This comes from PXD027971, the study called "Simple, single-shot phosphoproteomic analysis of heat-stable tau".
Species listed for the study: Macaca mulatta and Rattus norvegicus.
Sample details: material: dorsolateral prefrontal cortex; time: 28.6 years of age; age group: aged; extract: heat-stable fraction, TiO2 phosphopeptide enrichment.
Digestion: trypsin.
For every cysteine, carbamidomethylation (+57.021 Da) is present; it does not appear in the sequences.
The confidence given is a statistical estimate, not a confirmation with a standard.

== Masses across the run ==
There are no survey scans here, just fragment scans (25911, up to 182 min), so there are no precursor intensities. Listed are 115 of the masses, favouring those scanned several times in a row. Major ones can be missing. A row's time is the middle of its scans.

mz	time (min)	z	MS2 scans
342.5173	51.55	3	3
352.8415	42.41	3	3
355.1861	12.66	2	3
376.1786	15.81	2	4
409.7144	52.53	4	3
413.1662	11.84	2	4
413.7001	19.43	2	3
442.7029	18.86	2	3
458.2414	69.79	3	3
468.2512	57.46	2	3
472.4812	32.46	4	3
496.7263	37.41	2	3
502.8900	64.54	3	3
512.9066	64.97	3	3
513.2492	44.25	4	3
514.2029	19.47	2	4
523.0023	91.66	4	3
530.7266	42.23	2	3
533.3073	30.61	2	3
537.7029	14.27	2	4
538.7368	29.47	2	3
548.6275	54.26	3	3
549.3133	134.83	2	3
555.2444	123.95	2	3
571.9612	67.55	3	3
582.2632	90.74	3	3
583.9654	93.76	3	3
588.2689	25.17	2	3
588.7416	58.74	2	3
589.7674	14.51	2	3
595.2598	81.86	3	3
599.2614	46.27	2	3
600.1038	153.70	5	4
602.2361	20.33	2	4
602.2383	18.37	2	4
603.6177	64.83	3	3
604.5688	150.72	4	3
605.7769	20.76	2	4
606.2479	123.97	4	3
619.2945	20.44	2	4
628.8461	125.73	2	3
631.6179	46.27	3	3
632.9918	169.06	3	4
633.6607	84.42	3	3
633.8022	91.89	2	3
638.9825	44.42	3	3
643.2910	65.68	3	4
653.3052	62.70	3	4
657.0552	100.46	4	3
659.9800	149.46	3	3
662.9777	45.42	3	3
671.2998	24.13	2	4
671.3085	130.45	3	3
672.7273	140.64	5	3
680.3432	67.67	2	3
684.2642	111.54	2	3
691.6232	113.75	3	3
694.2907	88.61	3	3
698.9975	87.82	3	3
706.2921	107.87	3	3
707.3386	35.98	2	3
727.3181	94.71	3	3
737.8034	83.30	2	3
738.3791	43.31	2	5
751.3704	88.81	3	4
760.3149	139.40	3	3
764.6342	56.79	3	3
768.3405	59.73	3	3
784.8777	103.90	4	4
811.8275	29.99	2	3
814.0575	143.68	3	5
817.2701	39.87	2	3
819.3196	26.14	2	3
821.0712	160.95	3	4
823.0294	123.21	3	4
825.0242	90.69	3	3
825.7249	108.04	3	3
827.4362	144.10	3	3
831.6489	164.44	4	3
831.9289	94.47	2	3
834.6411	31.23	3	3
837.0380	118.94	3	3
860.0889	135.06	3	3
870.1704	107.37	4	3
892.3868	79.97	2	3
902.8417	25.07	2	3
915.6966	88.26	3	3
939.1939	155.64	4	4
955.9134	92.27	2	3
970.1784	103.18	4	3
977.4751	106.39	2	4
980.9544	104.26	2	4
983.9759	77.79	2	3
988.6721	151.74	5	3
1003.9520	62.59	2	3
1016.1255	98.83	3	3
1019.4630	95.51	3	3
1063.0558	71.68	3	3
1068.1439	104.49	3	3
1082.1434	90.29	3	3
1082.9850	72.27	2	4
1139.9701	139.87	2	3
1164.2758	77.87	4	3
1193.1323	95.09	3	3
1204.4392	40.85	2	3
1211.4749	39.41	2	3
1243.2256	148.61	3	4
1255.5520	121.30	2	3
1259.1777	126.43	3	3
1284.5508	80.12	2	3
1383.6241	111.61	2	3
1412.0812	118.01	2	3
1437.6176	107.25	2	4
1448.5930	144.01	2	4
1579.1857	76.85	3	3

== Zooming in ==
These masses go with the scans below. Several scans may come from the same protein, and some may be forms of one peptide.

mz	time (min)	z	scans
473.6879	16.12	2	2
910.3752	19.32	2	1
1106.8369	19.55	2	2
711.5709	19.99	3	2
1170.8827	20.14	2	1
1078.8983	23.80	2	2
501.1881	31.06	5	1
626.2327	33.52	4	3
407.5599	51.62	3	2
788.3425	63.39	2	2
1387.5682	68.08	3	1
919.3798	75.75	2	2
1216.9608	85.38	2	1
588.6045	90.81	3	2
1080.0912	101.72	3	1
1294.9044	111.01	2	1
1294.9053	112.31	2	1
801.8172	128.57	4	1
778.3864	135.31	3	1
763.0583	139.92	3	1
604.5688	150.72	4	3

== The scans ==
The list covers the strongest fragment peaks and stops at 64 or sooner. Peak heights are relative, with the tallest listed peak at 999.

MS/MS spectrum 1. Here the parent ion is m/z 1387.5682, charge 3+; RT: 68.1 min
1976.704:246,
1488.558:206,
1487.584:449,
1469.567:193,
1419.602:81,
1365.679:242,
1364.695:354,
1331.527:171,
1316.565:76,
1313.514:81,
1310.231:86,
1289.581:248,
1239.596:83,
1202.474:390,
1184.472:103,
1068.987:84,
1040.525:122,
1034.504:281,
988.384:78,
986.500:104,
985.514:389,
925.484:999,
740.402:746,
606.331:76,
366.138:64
Plausible peptides: unassigned

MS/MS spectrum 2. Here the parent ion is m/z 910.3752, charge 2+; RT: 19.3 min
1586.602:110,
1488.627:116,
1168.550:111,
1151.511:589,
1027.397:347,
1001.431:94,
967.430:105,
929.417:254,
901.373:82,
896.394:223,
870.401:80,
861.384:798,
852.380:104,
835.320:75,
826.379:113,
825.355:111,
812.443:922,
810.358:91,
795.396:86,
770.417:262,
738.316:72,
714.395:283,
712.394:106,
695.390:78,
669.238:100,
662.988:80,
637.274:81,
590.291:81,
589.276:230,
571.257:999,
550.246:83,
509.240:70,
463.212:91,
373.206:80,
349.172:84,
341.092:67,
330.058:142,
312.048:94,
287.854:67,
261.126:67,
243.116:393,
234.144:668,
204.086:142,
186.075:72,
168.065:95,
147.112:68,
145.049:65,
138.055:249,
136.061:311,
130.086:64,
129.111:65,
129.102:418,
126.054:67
Plausible peptides:
1. SSGRNS(ph)PSAASTSSNDSK	leaning
2. S(ph)SGRNSPSAASTSSNDSK	doubtful
3. SS(ph)GRNSPSAASTSSNDSK	doubtful
Source protein: Arginine-glutamic acid dipeptide repeats protein (RERE, F7GDT6)
Peak labels (first sequence): 129.102 is y1-H2O; 130.086 is y1-NH3; 147.112 is y1; 234.144 is y2; 349.172 is y3; 463.212 is y4; 550.246 is y5; 571.257 is b6-H3PO4; 637.274 is y6; 669.238 is b6; 738.316 is y7; 825.355 is y8; 826.379 is b9-H3PO4; 861.384 is parent-H3PO4^2; 896.394 is y9; 901.373 is parent-H2O^2; 967.430 is y10; 1151.511 is y12; 1488.627 is b16-H3PO4; 1586.602 is b16

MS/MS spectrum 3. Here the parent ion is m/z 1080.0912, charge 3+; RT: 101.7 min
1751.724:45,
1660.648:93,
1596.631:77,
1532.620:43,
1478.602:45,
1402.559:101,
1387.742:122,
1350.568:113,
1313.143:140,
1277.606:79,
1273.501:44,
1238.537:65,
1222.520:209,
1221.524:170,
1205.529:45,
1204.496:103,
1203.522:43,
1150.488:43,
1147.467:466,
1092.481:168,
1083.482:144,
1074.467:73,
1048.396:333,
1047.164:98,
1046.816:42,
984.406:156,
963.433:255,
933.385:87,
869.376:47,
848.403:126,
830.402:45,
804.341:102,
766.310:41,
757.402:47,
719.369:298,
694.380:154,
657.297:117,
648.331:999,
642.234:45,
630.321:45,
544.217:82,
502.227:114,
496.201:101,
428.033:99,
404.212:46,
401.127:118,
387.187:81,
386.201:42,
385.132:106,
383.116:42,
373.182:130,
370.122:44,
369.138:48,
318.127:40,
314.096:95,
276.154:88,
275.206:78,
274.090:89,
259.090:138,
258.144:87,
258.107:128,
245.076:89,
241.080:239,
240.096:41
Plausible peptides:
1. QREM(ox)LMEDVGS(ph)EEEQEEEDEAPFQEK isolated at M+1	fairly confident
2. QREM(ox)LMEDVGS(ph)EEEQ(deam)EEEDEAPFQEK	doubtful
Source protein: Nuclear casein kinase and cyclin dependent kinase substrate 1 (NUCKS1, A0A5F7ZFR6)
Peak labels (first sequence): 240.096 is int EQ-H2O; 241.080 is int EE-H2O; 245.076 is int ED; 258.107 is int EQ; 258.144 is y2-H2O; 259.090 is int EE; 276.154 is y2; 373.182 is int PFQ; 386.201 is y3-H2O; 387.187 is y3-NH3; 404.212 is y3; 502.227 is int PFQE; 544.217 is b4-NH3; 630.321 is y5-H2O; 648.331 is y5; 657.297 is b5-NH3; 719.369 is y6; 804.341 is y13^2; 830.402 is y7-H2O; 848.403 is y7; 933.385 is y15^2; 963.433 is y8; 1074.467 is y9-H2O; 1092.481 is y9; 1203.522 is y10-H2O; 1204.496 is y10-NH3; 1205.529 is b10; 1221.524 is y10; 1222.520 is y10 iso1; 1350.568 is y11; 1478.602 is y12; 1532.620 is b13-H3PO4

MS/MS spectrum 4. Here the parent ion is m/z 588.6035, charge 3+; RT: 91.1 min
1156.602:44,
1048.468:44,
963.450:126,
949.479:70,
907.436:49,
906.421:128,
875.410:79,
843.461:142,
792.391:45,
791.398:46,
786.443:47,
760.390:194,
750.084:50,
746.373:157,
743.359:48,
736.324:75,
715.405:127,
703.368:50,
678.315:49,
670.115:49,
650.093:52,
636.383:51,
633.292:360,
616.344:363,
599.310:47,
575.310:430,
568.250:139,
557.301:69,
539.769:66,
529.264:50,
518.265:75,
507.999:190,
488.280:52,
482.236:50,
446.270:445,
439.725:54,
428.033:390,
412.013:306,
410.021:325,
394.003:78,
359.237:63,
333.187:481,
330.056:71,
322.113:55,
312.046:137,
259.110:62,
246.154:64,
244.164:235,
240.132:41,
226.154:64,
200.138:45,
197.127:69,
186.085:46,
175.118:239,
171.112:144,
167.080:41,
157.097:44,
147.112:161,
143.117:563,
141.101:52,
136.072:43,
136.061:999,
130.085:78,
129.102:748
Plausible peptides:
1. GLSDHVS(ph)LDGQELGTR	fairly confident
2. GLS(ph)DHVSLDGQELGTR	doubtful
Source protein: SH3 domain-binding protein 5 (EGK_02005, A0A8J8Y1G1)
Peak labels (first sequence): 143.117 is a2; 171.112 is b2; 175.118 is y1; 240.132 is b3-H2O; 333.187 is y3; 446.270 is y4; 529.264 is y10-H3PO4^2; 557.301 is y5-H2O; 575.310 is y5; 678.315 is b7-H3PO4; 703.368 is y6; 743.359 is y7-NH3; 760.390 is y7; 791.398 is b8-H3PO4; 875.410 is y8; 906.421 is b9-H3PO4; 963.450 is b10-H3PO4

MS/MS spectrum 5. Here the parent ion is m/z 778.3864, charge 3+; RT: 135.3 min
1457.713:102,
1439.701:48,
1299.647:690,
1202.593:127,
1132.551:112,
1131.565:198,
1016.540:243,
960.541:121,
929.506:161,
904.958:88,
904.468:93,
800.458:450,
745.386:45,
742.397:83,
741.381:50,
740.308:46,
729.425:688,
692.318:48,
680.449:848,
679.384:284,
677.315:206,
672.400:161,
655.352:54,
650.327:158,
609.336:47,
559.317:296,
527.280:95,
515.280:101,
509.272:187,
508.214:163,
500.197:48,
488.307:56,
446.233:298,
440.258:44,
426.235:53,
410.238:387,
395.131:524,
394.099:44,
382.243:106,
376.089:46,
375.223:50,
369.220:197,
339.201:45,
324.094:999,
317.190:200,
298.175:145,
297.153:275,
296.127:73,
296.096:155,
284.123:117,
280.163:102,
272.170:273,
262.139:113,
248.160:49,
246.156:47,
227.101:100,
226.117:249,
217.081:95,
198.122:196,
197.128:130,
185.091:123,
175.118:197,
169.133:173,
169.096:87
Plausible peptides:
1. S(ph)GVALPVTAGTPADSEAGLLEAAR	confident
Source protein: Phosphoinositide phospholipase C (PLCL1, H9ERR5)
Peak labels: 169.096 is int PA; 169.133 is int PV-CO; 175.118 is y1; 197.128 is int PV; 217.081 is int SE; 226.117 is b3-H3PO4; 246.156 is y2; 280.163 is y5^2; 284.123 is int PAD; 296.096 is a3; 297.153 is b4-H3PO4; 298.175 is int PVT; 317.190 is y3; 324.094 is b3; 395.131 is b4; 410.238 is b5-H3PO4; 426.235 is int PVTAG; 446.233 is y4; 500.197 is int PADSE; 508.214 is b5; 527.280 is int PVTAGT; 559.317 is y5; 650.327 is y13^2; 672.400 is y6; 729.425 is y7; 800.458 is y8; 904.958 is y19-NH3^2; 929.506 is y9; 1016.540 is y10; 1131.565 is y11; 1299.647 is y13; 1439.701 is y15-H2O; 1457.713 is y15

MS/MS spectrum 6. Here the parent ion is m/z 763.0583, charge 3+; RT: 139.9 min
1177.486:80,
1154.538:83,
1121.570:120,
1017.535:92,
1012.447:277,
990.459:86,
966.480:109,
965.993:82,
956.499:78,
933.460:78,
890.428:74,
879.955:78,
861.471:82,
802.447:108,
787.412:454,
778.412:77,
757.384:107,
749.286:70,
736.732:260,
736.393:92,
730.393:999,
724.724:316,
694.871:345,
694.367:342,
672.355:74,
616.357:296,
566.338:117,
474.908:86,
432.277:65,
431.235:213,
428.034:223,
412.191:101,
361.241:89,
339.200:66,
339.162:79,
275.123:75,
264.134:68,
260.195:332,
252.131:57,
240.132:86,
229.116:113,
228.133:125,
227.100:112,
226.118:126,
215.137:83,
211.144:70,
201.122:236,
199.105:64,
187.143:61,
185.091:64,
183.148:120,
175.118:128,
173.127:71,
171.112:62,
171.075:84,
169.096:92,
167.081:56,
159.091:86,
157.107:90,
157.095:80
Plausible peptides:
1. RPPQRPEGLLS(ph)SSWPSATLK	doubtful
2. RPPQRPEGLLSSS(ph)WPSATLK	doubtful
3. RPPQRPEGLLSS(ph)SWPSATLK	doubtful
Source protein: Proline-rich protein 18 (PRR18, H9FTA3)
Peak labels (first sequence): 159.091 is Imm-W; 260.195 is y2; 361.241 is y3; 431.235 is b7^2; 432.277 is y4; 616.357 is y6; 694.367 is b13-H3PO4^2; 694.871 is b13-H3PO4^2 iso1; 730.393 is parent-H3PO4^3; 757.384 is parent-NH3^3; 787.412 is b14-H3PO4^2; 802.447 is y7; 861.471 is b7

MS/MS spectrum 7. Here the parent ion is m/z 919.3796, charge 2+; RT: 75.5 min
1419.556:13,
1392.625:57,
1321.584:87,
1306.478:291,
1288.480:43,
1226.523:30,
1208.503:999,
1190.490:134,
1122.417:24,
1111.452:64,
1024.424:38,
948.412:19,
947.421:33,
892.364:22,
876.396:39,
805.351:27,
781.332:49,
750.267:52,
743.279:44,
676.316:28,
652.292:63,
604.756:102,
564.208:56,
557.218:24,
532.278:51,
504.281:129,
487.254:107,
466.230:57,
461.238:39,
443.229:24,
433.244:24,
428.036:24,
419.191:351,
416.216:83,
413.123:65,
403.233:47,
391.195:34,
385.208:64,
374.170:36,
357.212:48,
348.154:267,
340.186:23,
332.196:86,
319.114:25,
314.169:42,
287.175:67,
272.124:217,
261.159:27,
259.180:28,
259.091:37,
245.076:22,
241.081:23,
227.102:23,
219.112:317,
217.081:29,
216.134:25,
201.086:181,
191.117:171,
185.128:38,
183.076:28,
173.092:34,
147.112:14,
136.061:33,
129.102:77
Plausible peptides:
1. FAEALPSNEEGESYS(ph)K	leaning
2. FAEALPSNEEGES(ph)YSK	doubtful
Source protein: Proenkephalin-A (PENK, A0A5K1TUC2)
Peak labels (first sequence): 129.102 is y1-H2O; 147.112 is y1; 173.092 is int AE-CO; 183.076 is int AE-H2O; 185.128 is int AL; 191.117 is a2; 201.086 is int AE; 216.134 is y2-H3PO4; 217.081 is int ES; 219.112 is b2; 241.081 is int EE-H2O; 259.091 is int EE; 272.124 is int AEA; 314.169 is int EAL; 348.154 is b3; 385.208 is int AEAL; 391.195 is a4; 419.191 is b4; 466.230 is y4-H3PO4; 504.281 is a5; 532.278 is b5; 557.218 is int PSNEE; 564.208 is y4; 604.756 is y11-H3PO4^2; 652.292 is y6-H3PO4; 750.267 is y6; 781.332 is y7-H3PO4; 1024.424 is y9-H3PO4; 1111.452 is y10-H3PO4; 1208.503 is y11-H3PO4; 1288.480 is y11-H2O; 1306.478 is y11; 1321.584 is y12-H3PO4; 1392.625 is y13-H3PO4; 1419.556 is y12

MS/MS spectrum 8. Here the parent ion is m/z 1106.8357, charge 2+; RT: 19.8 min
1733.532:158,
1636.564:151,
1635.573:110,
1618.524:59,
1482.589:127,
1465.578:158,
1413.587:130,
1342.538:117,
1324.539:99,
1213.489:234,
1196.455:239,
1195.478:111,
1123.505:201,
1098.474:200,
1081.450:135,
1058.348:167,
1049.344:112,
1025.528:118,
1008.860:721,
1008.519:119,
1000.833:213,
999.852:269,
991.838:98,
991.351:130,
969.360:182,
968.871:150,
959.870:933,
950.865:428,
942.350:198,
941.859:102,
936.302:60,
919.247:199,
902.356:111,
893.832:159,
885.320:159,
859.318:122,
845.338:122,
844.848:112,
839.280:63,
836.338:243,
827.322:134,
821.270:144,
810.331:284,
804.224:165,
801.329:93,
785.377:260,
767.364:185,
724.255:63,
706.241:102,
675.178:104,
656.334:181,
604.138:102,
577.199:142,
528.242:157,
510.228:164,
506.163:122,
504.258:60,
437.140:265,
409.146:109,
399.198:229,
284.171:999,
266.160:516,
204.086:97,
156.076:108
Plausible peptides:
1. DDS(ph)HS(ph)AEDS(ph)EDEKEDHK	fairly confident
Source protein: Nuclear casein kinase and cyclin dependent kinase substrate 1 (NUCKS1, A0A5F7ZFR6)
Peak labels: 266.160 is y2-H2O; 284.171 is y2; 399.198 is y3; 437.140 is b4-H3PO4; 510.228 is y4-H2O; 528.242 is y4; 604.138 is b5-H3PO4; 656.334 is y5; 675.178 is b6-H3PO4; 767.364 is y6-H2O; 785.377 is y6; 804.224 is b7-H3PO4; 859.318 is y14-H3PO4^2; 919.247 is b8-H3PO4; 1098.474 is y9-H3PO4; 1196.455 is y9; 1213.489 is y10-H3PO4; 1342.538 is y11-H3PO4

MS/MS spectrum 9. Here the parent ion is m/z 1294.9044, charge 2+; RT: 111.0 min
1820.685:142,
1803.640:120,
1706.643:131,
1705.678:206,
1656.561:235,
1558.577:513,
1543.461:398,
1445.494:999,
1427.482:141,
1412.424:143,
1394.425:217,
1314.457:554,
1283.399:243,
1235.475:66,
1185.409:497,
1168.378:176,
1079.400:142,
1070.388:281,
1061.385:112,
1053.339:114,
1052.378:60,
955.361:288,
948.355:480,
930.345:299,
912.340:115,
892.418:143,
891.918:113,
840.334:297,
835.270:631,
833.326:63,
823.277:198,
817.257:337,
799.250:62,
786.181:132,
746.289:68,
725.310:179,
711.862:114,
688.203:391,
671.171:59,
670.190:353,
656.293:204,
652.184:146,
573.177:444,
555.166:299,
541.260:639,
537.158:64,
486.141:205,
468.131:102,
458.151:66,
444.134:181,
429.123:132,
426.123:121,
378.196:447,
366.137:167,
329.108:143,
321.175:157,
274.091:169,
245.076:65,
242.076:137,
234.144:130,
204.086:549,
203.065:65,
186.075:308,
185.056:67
Plausible peptides:
1. DSGS(ph)DEDFLMEDDDDS(ph)DYGSSK	leaning
2. DS(ph)GSDEDFLMEDDDDS(ph)DYGSSK	doubtful
Source protein: Nuclear casein kinase and cyclin dependent kinase substrate 1 (NUCKS1, A0A5F7ZFR6)
Peak labels (first sequence): 185.056 is b2-H2O; 203.065 is b2; 234.144 is y2; 242.076 is b3-H2O; 245.076 is int DE; 321.175 is y3; 329.108 is b4-H3PO4; 378.196 is y4; 444.134 is b5-H3PO4; 541.260 is y5; 573.177 is b6-H3PO4; 656.293 is y6; 688.203 is b7-H3PO4; 725.310 is y7-H3PO4; 786.181 is b7; 823.277 is y7; 835.270 is b8-H3PO4; 840.334 is y8-H3PO4; 948.355 is b9-H3PO4; 955.361 is y9-H3PO4; 1053.339 is y9; 1070.388 is y10-H3PO4; 1079.400 is b10-H3PO4; 1168.378 is y10; 1185.409 is y11-H3PO4; 1283.399 is y11; 1314.457 is y12-H3PO4; 1394.425 is y12-H2O; 1412.424 is y12; 1445.494 is y13-H3PO4; 1543.461 is y13; 1558.577 is y14-H3PO4; 1656.561 is y14; 1705.678 is y15-H3PO4; 1803.640 is y15; 1820.685 is y16-H3PO4

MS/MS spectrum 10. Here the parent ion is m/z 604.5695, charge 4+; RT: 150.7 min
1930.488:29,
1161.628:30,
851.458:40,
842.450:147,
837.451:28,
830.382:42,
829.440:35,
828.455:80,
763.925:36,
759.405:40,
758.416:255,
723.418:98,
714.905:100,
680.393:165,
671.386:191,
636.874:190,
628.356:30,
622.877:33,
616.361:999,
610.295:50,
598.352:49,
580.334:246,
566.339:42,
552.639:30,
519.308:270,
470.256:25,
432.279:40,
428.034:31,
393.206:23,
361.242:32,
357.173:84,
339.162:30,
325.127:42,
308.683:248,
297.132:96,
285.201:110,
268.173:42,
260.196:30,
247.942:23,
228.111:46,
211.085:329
Plausible peptides:
1. KRPPQRPEGLLSS(ph)SWPSATLK	tentative
2. KRPPQRPEGLLS(ph)SSWPSATLK	tentative
3. KRPPQRPEGLLSSS(ph)WPSATLK	doubtful
Source protein: Proline-rich protein 18 (PRR18, H9FTA3)
Peak labels (first sequence): 260.196 is y2; 268.173 is b2-NH3; 285.201 is b2; 308.683 is y6^2; 357.173 is int PSAT; 361.242 is y3; 393.206 is y7-NH3^2; 432.279 is y4; 470.256 is int PSATL; 519.308 is y5; 580.334 is b10^2; 598.352 is y6-H2O; 616.361 is y6; 628.356 is b11-NH3^2; 636.874 is b11^2; 671.386 is b12-H2O^2; 680.393 is b12^2; 714.905 is b13-H3PO4^2; 758.416 is b14-H3PO4^2; 851.458 is b15-H3PO4^2

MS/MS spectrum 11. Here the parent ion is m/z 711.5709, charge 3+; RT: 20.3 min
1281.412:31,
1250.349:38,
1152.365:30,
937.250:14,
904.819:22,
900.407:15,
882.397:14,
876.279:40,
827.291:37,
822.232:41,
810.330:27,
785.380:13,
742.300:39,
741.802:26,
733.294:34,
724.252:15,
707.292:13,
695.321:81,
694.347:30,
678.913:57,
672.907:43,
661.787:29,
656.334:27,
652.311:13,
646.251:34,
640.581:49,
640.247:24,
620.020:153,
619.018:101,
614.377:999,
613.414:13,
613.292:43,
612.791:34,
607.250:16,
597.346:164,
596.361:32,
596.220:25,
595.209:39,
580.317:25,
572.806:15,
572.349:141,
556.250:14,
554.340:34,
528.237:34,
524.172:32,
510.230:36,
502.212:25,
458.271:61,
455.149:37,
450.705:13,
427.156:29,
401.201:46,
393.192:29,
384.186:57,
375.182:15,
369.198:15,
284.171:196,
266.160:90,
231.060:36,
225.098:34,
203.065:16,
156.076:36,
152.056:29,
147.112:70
Compared with scan 8, this peptide measures about 79.97 Da lighter. Shared peaks include that scan's y2, y4, y5 and y6.
Plausible peptides:
1. DDSHS(ph)AEDS(ph)EDEKEDHK	fairly confident
2. DDS(ph)HSAEDS(ph)EDEKEDHK	doubtful
Source protein: Nuclear casein kinase and cyclin dependent kinase substrate 1 (NUCKS1, A0A5F7ZFR6)
Peak labels (first sequence): 147.112 is y1; 203.065 is a2; 231.060 is b2; 266.160 is y2-H2O; 284.171 is y2; 384.186 is y6-H2O^2; 393.192 is y6^2; 427.156 is a4; 450.705 is y7^2; 455.149 is b4; 502.212 is int EDEK; 510.230 is y4-H2O; 524.172 is b5-H3PO4; 528.237 is y4; 595.209 is b6-H3PO4; 607.250 is y10-H3PO4^2; 656.334 is y5; 678.913 is parent-H3PO4^3; 707.292 is y12-H3PO4^2; 724.252 is b7-H3PO4; 785.380 is y6; 822.232 is b7; 876.279 is b15-H3PO4^2; 882.397 is y7-H2O; 900.407 is y7; 937.250 is b8; 1250.349 is b11-H3PO4

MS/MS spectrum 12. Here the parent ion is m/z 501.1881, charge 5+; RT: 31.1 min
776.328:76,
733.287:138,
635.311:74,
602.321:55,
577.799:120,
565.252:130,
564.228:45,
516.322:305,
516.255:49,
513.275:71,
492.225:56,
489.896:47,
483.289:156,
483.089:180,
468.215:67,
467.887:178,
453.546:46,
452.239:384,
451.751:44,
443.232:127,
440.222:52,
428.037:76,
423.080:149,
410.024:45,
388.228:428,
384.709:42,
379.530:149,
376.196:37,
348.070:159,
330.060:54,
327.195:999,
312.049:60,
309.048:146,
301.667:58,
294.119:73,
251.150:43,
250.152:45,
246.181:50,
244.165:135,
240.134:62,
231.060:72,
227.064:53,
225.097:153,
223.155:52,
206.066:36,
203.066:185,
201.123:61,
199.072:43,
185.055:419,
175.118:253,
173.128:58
Plausible peptides:
1. DDSHS(ph)AEDS(ph)EDEKEDHKNVR	doubtful
2. DDS(ph)HS(ph)AEDSEDEKEDHKNVR	doubtful
3. DDS(ph)HSAEDS(ph)EDEKEDHKNVR	doubtful
Source protein: Nuclear casein kinase and cyclin dependent kinase substrate 1 (NUCKS1, A0A5F7ZFR6)
Peak labels (first sequence): 175.118 is y1; 203.066 is a2; 225.097 is int SH; 231.060 is b2; 250.152 is y4-NH3^2; 327.195 is y5^2; 376.196 is y6-NH3^2; 384.709 is y6^2; 388.228 is y3; 440.222 is y7-H2O^2; 513.275 is y8^2; 516.322 is y4; 577.799 is y9^2; 635.311 is y10^2

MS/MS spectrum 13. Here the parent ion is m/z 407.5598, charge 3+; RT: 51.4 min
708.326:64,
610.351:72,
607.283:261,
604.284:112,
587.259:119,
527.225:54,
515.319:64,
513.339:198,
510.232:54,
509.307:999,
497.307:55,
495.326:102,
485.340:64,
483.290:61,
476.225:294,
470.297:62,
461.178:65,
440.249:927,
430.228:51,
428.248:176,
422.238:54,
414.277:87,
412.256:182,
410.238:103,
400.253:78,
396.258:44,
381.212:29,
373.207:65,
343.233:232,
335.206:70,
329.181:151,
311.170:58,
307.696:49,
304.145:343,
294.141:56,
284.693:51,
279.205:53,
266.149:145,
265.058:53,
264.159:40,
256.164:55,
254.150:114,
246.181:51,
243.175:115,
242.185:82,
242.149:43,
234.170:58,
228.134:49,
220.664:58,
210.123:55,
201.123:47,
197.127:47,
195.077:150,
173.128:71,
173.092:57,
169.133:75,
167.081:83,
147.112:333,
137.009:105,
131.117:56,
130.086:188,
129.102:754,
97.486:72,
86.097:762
Plausible peptides:
1. LKATVTPS(ph)PVK	confident
Source protein: Nuclear casein kinase and cyclin dependent kinase substrate 1 (NUCKS1, A0A5F7ZFR6)
Peak labels: 86.097 is Imm-L/I; 129.102 is y1-H2O; 130.086 is y1-NH3; 147.112 is y1; 169.133 is int PV-CO; 173.092 is int AT; 173.128 is int TV-CO; 197.127 is int PV; 201.123 is int TV; 242.185 is b2; 246.181 is y2; 265.058 is int PS(ph); 304.145 is y5^2; 307.696 is b6^2; 343.233 is y3; 373.207 is int ATVT; 396.258 is b4-H2O; 400.253 is int KATV; 412.256 is y4-H3PO4; 461.178 is int PS(ph)PV; 485.340 is a5; 495.326 is b5-H2O; 509.307 is y5-H3PO4; 510.232 is y4; 513.339 is b5; 607.283 is y5; 610.351 is y6-H3PO4; 708.326 is y6

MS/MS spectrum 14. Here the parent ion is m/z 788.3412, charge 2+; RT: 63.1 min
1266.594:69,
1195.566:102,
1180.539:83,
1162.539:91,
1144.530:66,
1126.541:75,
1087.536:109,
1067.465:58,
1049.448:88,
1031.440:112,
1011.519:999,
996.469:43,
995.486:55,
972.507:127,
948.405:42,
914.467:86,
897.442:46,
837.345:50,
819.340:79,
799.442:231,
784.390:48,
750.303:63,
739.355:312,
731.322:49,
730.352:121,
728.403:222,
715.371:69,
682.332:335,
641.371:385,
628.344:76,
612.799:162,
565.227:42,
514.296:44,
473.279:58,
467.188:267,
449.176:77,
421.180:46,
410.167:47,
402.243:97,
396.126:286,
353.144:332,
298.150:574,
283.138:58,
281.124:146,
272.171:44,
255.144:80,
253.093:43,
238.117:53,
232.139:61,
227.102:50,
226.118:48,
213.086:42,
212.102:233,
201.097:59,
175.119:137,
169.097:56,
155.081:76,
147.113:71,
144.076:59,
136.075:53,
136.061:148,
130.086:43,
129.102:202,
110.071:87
Plausible peptides:
1. GGPAS(ph)DPDASPAAGLGR	confident
Source protein: Proline-rich protein 18 (PRR18, H9FTA3)
Peak labels: 155.081 is int GP; 169.097 is int PA; 175.119 is y1; 212.102 is b3; 213.086 is int DP; 226.118 is int GPA; 232.139 is y2; 255.144 is a4; 283.138 is b4; 402.243 is y4; 467.188 is b6-H3PO4; 473.279 is y5; 641.371 is y7; 682.332 is y15-H3PO4^2; 728.403 is y8; 731.322 is y15^2; 739.355 is parent-H3PO4^2; 750.303 is b9-H3PO4; 799.442 is y9; 897.442 is y10-NH3; 914.467 is y10; 1011.519 is y11; 1126.541 is y12; 1195.566 is y13-H3PO4; 1266.594 is y14-H3PO4

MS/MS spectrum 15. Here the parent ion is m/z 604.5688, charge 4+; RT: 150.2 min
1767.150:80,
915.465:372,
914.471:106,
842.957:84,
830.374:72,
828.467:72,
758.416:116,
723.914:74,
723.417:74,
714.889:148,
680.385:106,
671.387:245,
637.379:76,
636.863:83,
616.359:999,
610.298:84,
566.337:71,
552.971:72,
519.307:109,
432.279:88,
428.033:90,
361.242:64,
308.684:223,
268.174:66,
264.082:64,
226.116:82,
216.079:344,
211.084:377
Plausible peptides:
1. KRPPQRPEGLLS(ph)SSWPSATLK	leaning
2. KRPPQRPEGLLSS(ph)SWPSATLK	doubtful
3. KRPPQRPEGLLSSS(ph)WPSATLK	doubtful
Source protein: Proline-rich protein 18 (PRR18, H9FTA3)
Peak labels (first sequence): 226.116 is int PQ; 268.174 is b2-NH3; 308.684 is y6^2; 361.242 is y3; 432.279 is y4; 519.307 is y5; 616.359 is y6; 671.387 is b12-H3PO4^2; 714.889 is b13-H3PO4^2; 758.416 is b14-H3PO4^2

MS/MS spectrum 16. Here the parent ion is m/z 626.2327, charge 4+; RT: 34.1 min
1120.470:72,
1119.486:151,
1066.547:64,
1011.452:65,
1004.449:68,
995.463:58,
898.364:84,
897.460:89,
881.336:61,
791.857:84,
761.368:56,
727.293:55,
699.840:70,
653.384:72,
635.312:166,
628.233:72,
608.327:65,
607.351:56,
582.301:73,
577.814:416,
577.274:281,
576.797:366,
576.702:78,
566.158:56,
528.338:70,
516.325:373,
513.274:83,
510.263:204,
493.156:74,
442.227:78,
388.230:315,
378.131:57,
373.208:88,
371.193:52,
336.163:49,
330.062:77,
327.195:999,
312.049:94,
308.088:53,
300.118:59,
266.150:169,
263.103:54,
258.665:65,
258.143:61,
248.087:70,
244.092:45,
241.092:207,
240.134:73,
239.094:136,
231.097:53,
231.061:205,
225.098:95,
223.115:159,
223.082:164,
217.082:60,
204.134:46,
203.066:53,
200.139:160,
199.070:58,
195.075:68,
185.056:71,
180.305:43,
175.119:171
Relative to scan 11, this peptide measures about 369.21 Da heavier. Recurring here: scan 11's b2. Moved by the same mass, divided by the ion's charge: that scan's y1 to 516.325 (y4 here), y2 to 653.384 (y5 here), y4 to 897.460 (y7 here), y7^2 to 635.312 (y10^2 here).
Plausible peptides:
1. DDSHS(ph)AEDS(ph)EDEKEDHKNVR	tentative
2. DDS(ph)HSAEDS(ph)EDEKEDHKNVR	doubtful
3. DDS(ph)HS(ph)AEDSEDEKEDHKNVR	doubtful
Source protein: Nuclear casein kinase and cyclin dependent kinase substrate 1 (NUCKS1, A0A5F7ZFR6)
Peak labels (first sequence): 175.119 is y1; 203.066 is a2; 231.061 is b2; 258.665 is y4^2; 327.195 is y5^2; 388.230 is y3; 513.274 is y8^2; 516.325 is y4; 635.312 is y10^2; 653.384 is y5; 699.840 is y11^2; 791.857 is y13-H3PO4^2; 897.460 is y7

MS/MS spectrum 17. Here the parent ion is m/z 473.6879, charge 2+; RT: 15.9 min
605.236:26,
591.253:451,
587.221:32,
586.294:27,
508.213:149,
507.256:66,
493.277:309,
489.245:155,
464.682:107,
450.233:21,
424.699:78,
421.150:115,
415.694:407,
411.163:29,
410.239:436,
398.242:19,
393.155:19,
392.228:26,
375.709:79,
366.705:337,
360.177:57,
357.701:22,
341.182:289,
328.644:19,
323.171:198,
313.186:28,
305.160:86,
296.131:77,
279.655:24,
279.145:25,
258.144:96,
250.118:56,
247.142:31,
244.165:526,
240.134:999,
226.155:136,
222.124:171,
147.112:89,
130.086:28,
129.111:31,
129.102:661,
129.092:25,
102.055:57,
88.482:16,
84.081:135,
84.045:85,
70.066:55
Plausible peptides:
1. EKT(ph)PS(ph)PK	confident
Source protein: Nuclear casein kinase and cyclin dependent kinase substrate 1 (NUCKS1, A0A5F7ZFR6)
Peak labels: 70.066 is Imm-P; 84.045 is Imm-E-H2O; 84.081 is Imm-K-NH3; 102.055 is a1; 129.102 is y1-H2O; 130.086 is y1-NH3; 147.112 is y1; 226.155 is y2-H2O; 240.134 is b2-H2O; 244.165 is y2; 258.144 is b2; 296.131 is y5-H3PO4^2; 313.186 is y3-H3PO4; 341.182 is b3-H3PO4; 360.177 is y6-H3PO4^2; 393.155 is y3-H2O; 410.239 is y4-H3PO4; 411.163 is y3; 421.150 is b3-H2O; 424.699 is parent-H3PO4^2; 464.682 is parent-H2O^2; 508.213 is y4; 591.253 is y5-H3PO4; 605.236 is b5-H3PO4

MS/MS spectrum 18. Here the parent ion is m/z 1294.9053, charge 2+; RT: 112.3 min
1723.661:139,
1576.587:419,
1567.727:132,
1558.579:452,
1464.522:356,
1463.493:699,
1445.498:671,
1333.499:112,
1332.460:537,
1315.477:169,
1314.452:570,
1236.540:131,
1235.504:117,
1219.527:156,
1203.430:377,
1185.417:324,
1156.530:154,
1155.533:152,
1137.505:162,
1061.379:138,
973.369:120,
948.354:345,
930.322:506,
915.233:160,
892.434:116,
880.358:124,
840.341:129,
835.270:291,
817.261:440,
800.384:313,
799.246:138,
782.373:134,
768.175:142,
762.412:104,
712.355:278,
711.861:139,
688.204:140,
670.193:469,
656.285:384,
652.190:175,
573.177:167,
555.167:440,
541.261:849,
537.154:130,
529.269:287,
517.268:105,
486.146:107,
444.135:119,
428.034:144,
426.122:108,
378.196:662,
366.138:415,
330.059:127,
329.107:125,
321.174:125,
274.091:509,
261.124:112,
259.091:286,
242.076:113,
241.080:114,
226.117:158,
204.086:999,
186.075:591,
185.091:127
Plausible peptides:
1. DSGS(ph)DEDFLMEDDDDS(ph)DYGSSK	tentative
2. DS(ph)GSDEDFLMEDDDDS(ph)DYGSSK	tentative
Source protein: Nuclear casein kinase and cyclin dependent kinase substrate 1 (NUCKS1, A0A5F7ZFR6)
Peak labels (first sequence): 242.076 is b3-H2O; 321.174 is y3; 329.107 is b4-H3PO4; 378.196 is y4; 444.135 is b5-H3PO4; 541.261 is y5; 573.177 is b6-H3PO4; 656.285 is y6; 688.204 is b7-H3PO4; 768.175 is b7-H2O; 835.270 is b8-H3PO4; 840.341 is y8-H3PO4; 915.233 is b8-H2O; 948.354 is b9-H3PO4; 1185.417 is y11-H3PO4; 1314.452 is y12-H3PO4; 1445.498 is y13-H3PO4; 1558.579 is y14-H3PO4

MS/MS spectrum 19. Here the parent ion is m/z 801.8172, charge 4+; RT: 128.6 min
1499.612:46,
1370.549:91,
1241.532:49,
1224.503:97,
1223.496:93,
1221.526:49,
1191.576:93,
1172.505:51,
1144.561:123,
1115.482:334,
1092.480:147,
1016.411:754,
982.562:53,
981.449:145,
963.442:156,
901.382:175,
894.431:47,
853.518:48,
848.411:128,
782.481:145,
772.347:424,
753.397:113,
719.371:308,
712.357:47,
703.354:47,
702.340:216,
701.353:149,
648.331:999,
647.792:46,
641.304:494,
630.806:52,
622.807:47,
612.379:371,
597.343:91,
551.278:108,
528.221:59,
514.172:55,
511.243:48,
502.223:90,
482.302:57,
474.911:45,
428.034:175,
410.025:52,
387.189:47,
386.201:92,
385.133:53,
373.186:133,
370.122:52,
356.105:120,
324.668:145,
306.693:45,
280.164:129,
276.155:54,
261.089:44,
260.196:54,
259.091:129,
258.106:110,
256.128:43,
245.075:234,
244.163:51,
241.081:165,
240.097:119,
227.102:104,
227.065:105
Plausible peptides:
1. (pyro)-QREMLMEDVGS(ph)EEEQEEEDEAPFQEK	confident
Source protein: Nuclear casein kinase and cyclin dependent kinase substrate 1 (NUCKS1, A0A5F7ZFR6)
Peak labels: 227.065 is int ED-H2O; 240.097 is int EQ-H2O; 241.081 is int EE-H2O; 245.075 is int ED; 258.106 is int EQ; 259.091 is int EE; 261.089 is int EM; 276.155 is y2; 324.668 is y5^2; 373.186 is int PFQ; 386.201 is y3-H2O; 387.189 is y3-NH3; 528.221 is b4; 551.278 is y4; 641.304 is b5; 648.331 is y5; 701.353 is y6-H2O; 702.340 is y6-NH3; 719.371 is y6; 772.347 is b6; 848.411 is y7; 901.382 is b7; 963.442 is y8; 1016.411 is b8; 1092.480 is y9; 1115.482 is b9; 1172.505 is b10; 1221.526 is y10; 1241.532 is b11-H3PO4; 1370.549 is b12-H3PO4; 1499.612 is b13-H3PO4

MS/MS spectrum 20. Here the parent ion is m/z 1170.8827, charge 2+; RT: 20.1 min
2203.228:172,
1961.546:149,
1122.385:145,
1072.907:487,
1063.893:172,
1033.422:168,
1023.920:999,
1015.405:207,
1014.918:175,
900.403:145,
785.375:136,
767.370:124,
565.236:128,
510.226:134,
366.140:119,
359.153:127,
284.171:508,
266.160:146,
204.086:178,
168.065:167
Relative to scan 11, the neutral mass is about 208.06 Da heavier. Recurring here: scan 11's y2, y6 and y7.
Plausible peptides:
1. KDDS(ph)HS(ph)AEDS(ph)EDEKEDHK	leaning
Source protein: Nuclear casein kinase and cyclin dependent kinase substrate 1 (NUCKS1, A0A5F7ZFR6), if the peptide is right
Peak labels: 266.160 is y2-H2O; 284.171 is y2; 359.153 is b3; 510.226 is y4-H2O; 565.236 is b5-H3PO4; 767.370 is y6-H2O; 785.375 is y6; 900.403 is y7

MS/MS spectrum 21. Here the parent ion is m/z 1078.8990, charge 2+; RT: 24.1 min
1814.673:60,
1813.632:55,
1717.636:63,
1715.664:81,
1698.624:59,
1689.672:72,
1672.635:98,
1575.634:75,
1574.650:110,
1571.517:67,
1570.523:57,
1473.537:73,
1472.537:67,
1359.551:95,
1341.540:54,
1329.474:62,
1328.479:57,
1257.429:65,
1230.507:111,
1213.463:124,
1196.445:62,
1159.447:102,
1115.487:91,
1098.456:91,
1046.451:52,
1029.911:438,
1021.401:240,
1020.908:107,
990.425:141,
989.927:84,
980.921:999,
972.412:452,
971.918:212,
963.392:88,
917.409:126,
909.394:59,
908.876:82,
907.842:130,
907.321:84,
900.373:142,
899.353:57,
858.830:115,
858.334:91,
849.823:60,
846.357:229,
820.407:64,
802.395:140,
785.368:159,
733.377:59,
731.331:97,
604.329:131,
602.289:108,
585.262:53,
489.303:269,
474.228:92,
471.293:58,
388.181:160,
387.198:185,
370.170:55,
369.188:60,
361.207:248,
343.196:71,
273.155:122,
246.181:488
Plausible peptides:
1. SGKNSQEDS(ph)EDS(ph)EDKDVK	confident
Source protein: Nuclear casein kinase and cyclin dependent kinase substrate 1 (NUCKS1, A0A5F7ZFR6)
Peak labels: 246.181 is y2; 273.155 is b3; 343.196 is y3-H2O; 361.207 is y3; 369.188 is b4-H2O; 370.170 is b4-NH3; 387.198 is b4; 471.293 is y4-H2O; 474.228 is b5; 489.303 is y4; 585.262 is b6-NH3; 602.289 is b6; 604.329 is y5; 731.331 is b7; 733.377 is y6; 802.395 is y7-H3PO4; 846.357 is b8; 900.373 is y7; 907.321 is b16-H3PO4^2; 1029.911 is parent-H3PO4^2; 1159.447 is b11-H3PO4; 1213.463 is y10-H3PO4; 1257.429 is b11; 1328.479 is y11-H3PO4; 1329.474 is y11-H3PO4 iso1; 1570.523 is b14-H3PO4; 1571.517 is b14-H3PO4 iso1; 1698.624 is b15-H3PO4; 1813.632 is b16-H3PO4

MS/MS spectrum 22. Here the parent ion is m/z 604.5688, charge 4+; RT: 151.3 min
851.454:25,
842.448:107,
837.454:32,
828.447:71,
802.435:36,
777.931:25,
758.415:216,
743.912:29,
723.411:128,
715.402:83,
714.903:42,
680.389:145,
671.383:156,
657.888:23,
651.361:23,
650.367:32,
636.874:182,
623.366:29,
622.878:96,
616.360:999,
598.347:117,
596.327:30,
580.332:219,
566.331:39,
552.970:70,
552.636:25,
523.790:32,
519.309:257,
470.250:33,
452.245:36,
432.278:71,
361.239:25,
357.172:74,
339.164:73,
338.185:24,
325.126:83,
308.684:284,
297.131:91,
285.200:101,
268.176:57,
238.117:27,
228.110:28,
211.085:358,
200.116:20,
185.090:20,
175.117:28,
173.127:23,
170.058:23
Plausible peptides:
1. KRPPQRPEGLLSS(ph)SWPSATLK	tentative
2. KRPPQRPEGLLS(ph)SSWPSATLK	doubtful
3. KRPPQRPEGLLSSS(ph)WPSATLK	doubtful
Source protein: Proline-rich protein 18 (PRR18, H9FTA3)
Peak labels (first sequence): 185.090 is int PS; 268.176 is b2-NH3; 285.200 is b2; 308.684 is y6^2; 357.172 is int PSAT; 361.239 is y3; 432.278 is y4; 519.309 is y5; 523.790 is b9^2; 580.332 is b10^2; 598.347 is y6-H2O; 616.360 is y6; 636.874 is b11^2; 671.383 is b12-H2O^2; 680.389 is b12^2; 714.903 is b13-H3PO4^2; 758.415 is b14-H3PO4^2; 802.435 is y7; 851.454 is b15-H3PO4^2

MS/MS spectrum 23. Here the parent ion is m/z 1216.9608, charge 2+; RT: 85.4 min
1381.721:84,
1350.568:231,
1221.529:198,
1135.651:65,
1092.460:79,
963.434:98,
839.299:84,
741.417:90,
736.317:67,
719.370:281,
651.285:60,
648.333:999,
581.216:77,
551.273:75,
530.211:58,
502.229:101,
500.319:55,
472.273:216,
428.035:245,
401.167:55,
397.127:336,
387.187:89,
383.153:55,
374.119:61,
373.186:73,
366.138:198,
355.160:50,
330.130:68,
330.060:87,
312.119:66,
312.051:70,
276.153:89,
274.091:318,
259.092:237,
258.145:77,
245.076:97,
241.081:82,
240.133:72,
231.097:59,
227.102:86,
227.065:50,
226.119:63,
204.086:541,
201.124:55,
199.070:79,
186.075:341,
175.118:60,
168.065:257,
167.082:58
Relative to scan 19, the neutral mass is about 771.33 Da lighter. Shared peaks include that scan's y2, y4, y5, y6, y8 and y10. Moved by the same mass: scan 19's b8 to 245.076 (b2 here), b10 to 401.167 (b4 here).
Plausible peptides:
1. EDVGS(ph)EEEQEEEDEAPFQEK	fairly confident
Source protein: Nuclear casein kinase and cyclin dependent kinase substrate 1 (NUCKS1, A0A5F7ZFR6)
Peak labels: 227.065 is b2-H2O; 245.076 is b2; 258.145 is y2-H2O; 276.153 is y2; 373.186 is int PFQ; 374.119 is int EED; 383.153 is b4-H2O; 387.187 is y3-NH3; 401.167 is b4; 502.229 is int PFQE; 551.273 is y4; 648.333 is y5; 719.370 is y6; 963.434 is y8; 1221.529 is y10; 1350.568 is y11

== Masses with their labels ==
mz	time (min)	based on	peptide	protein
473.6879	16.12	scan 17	EKT(ph)PS(ph)PK	NUCKS1
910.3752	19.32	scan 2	SSGRNS(ph)PSAASTSSNDSK (site uncertain)	RERE
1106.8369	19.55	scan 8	DDS(ph)HS(ph)AEDS(ph)EDEKEDHK	NUCKS1
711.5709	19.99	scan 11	DDSHS(ph)AEDS(ph)EDEKEDHK (site uncertain)	NUCKS1
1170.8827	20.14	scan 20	KDDS(ph)HS(ph)AEDS(ph)EDEKEDHK (uncertain)	NUCKS1, if the peptide is right
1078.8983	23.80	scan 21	SGKNSQEDS(ph)EDS(ph)EDKDVK	NUCKS1
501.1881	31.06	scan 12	DDSHS(ph)AEDS(ph)EDEKEDHKNVR (site uncertain)	NUCKS1
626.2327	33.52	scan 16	DDSHS(ph)AEDS(ph)EDEKEDHKNVR (site uncertain)	NUCKS1
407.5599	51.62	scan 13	LKATVTPS(ph)PVK	NUCKS1
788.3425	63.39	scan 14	GGPAS(ph)DPDASPAAGLGR	PRR18
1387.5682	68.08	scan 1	no label	-
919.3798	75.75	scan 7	FAEALPSNEEGESYS(ph)K (site uncertain)	PENK
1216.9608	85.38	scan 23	EDVGS(ph)EEEQEEEDEAPFQEK	NUCKS1
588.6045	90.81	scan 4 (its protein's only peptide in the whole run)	GLSDHVS(ph)LDGQELGTR (site uncertain)	SH3 domain-binding protein 5 (A0A8J8Y1G1) (rests on one peptide)
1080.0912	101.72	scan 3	QREM(ox)LMEDVGS(ph)EEEQEEEDEAPFQEK isolated at M+1	NUCKS1
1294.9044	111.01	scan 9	DSGS(ph)DEDFLMEDDDDS(ph)DYGSSK (site uncertain)	NUCKS1
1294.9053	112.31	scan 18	DSGS(ph)DEDFLMEDDDDS(ph)DYGSSK (site uncertain)	NUCKS1
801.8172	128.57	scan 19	(pyro)-QREMLMEDVGS(ph)EEEQEEEDEAPFQEK	NUCKS1
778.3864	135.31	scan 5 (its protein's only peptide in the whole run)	S(ph)GVALPVTAGTPADSEAGLLEAAR	PLCL1 (rests on one peptide)
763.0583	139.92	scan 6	RPPQRPEGLLS(ph)SSWPSATLK (site uncertain)	PRR18
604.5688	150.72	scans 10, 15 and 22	KRPPQRPEGLLS(ph)SSWPSATLK (site uncertain)	PRR18

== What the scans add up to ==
- Scans 3, 8, 9, 11, 12, 13, 16, 17, 18, 19, 21 and 23: 8 peptides of Nuclear casein kinase and cyclin dependent kinase substrate 1 (NUCKS1, A0A5F7ZFR6). These scans cover residues 55-72, 76-95, 108-155, 179-189 and 205-211 of its 248 residues. Scan 20 may belong here too.
- Scans 6, 10, 14, 15 and 22: 3 peptides of Proline-rich protein 18 (PRR18, H9FTA3). These scans cover residues 33-53 and 188-204 of its 294 residues.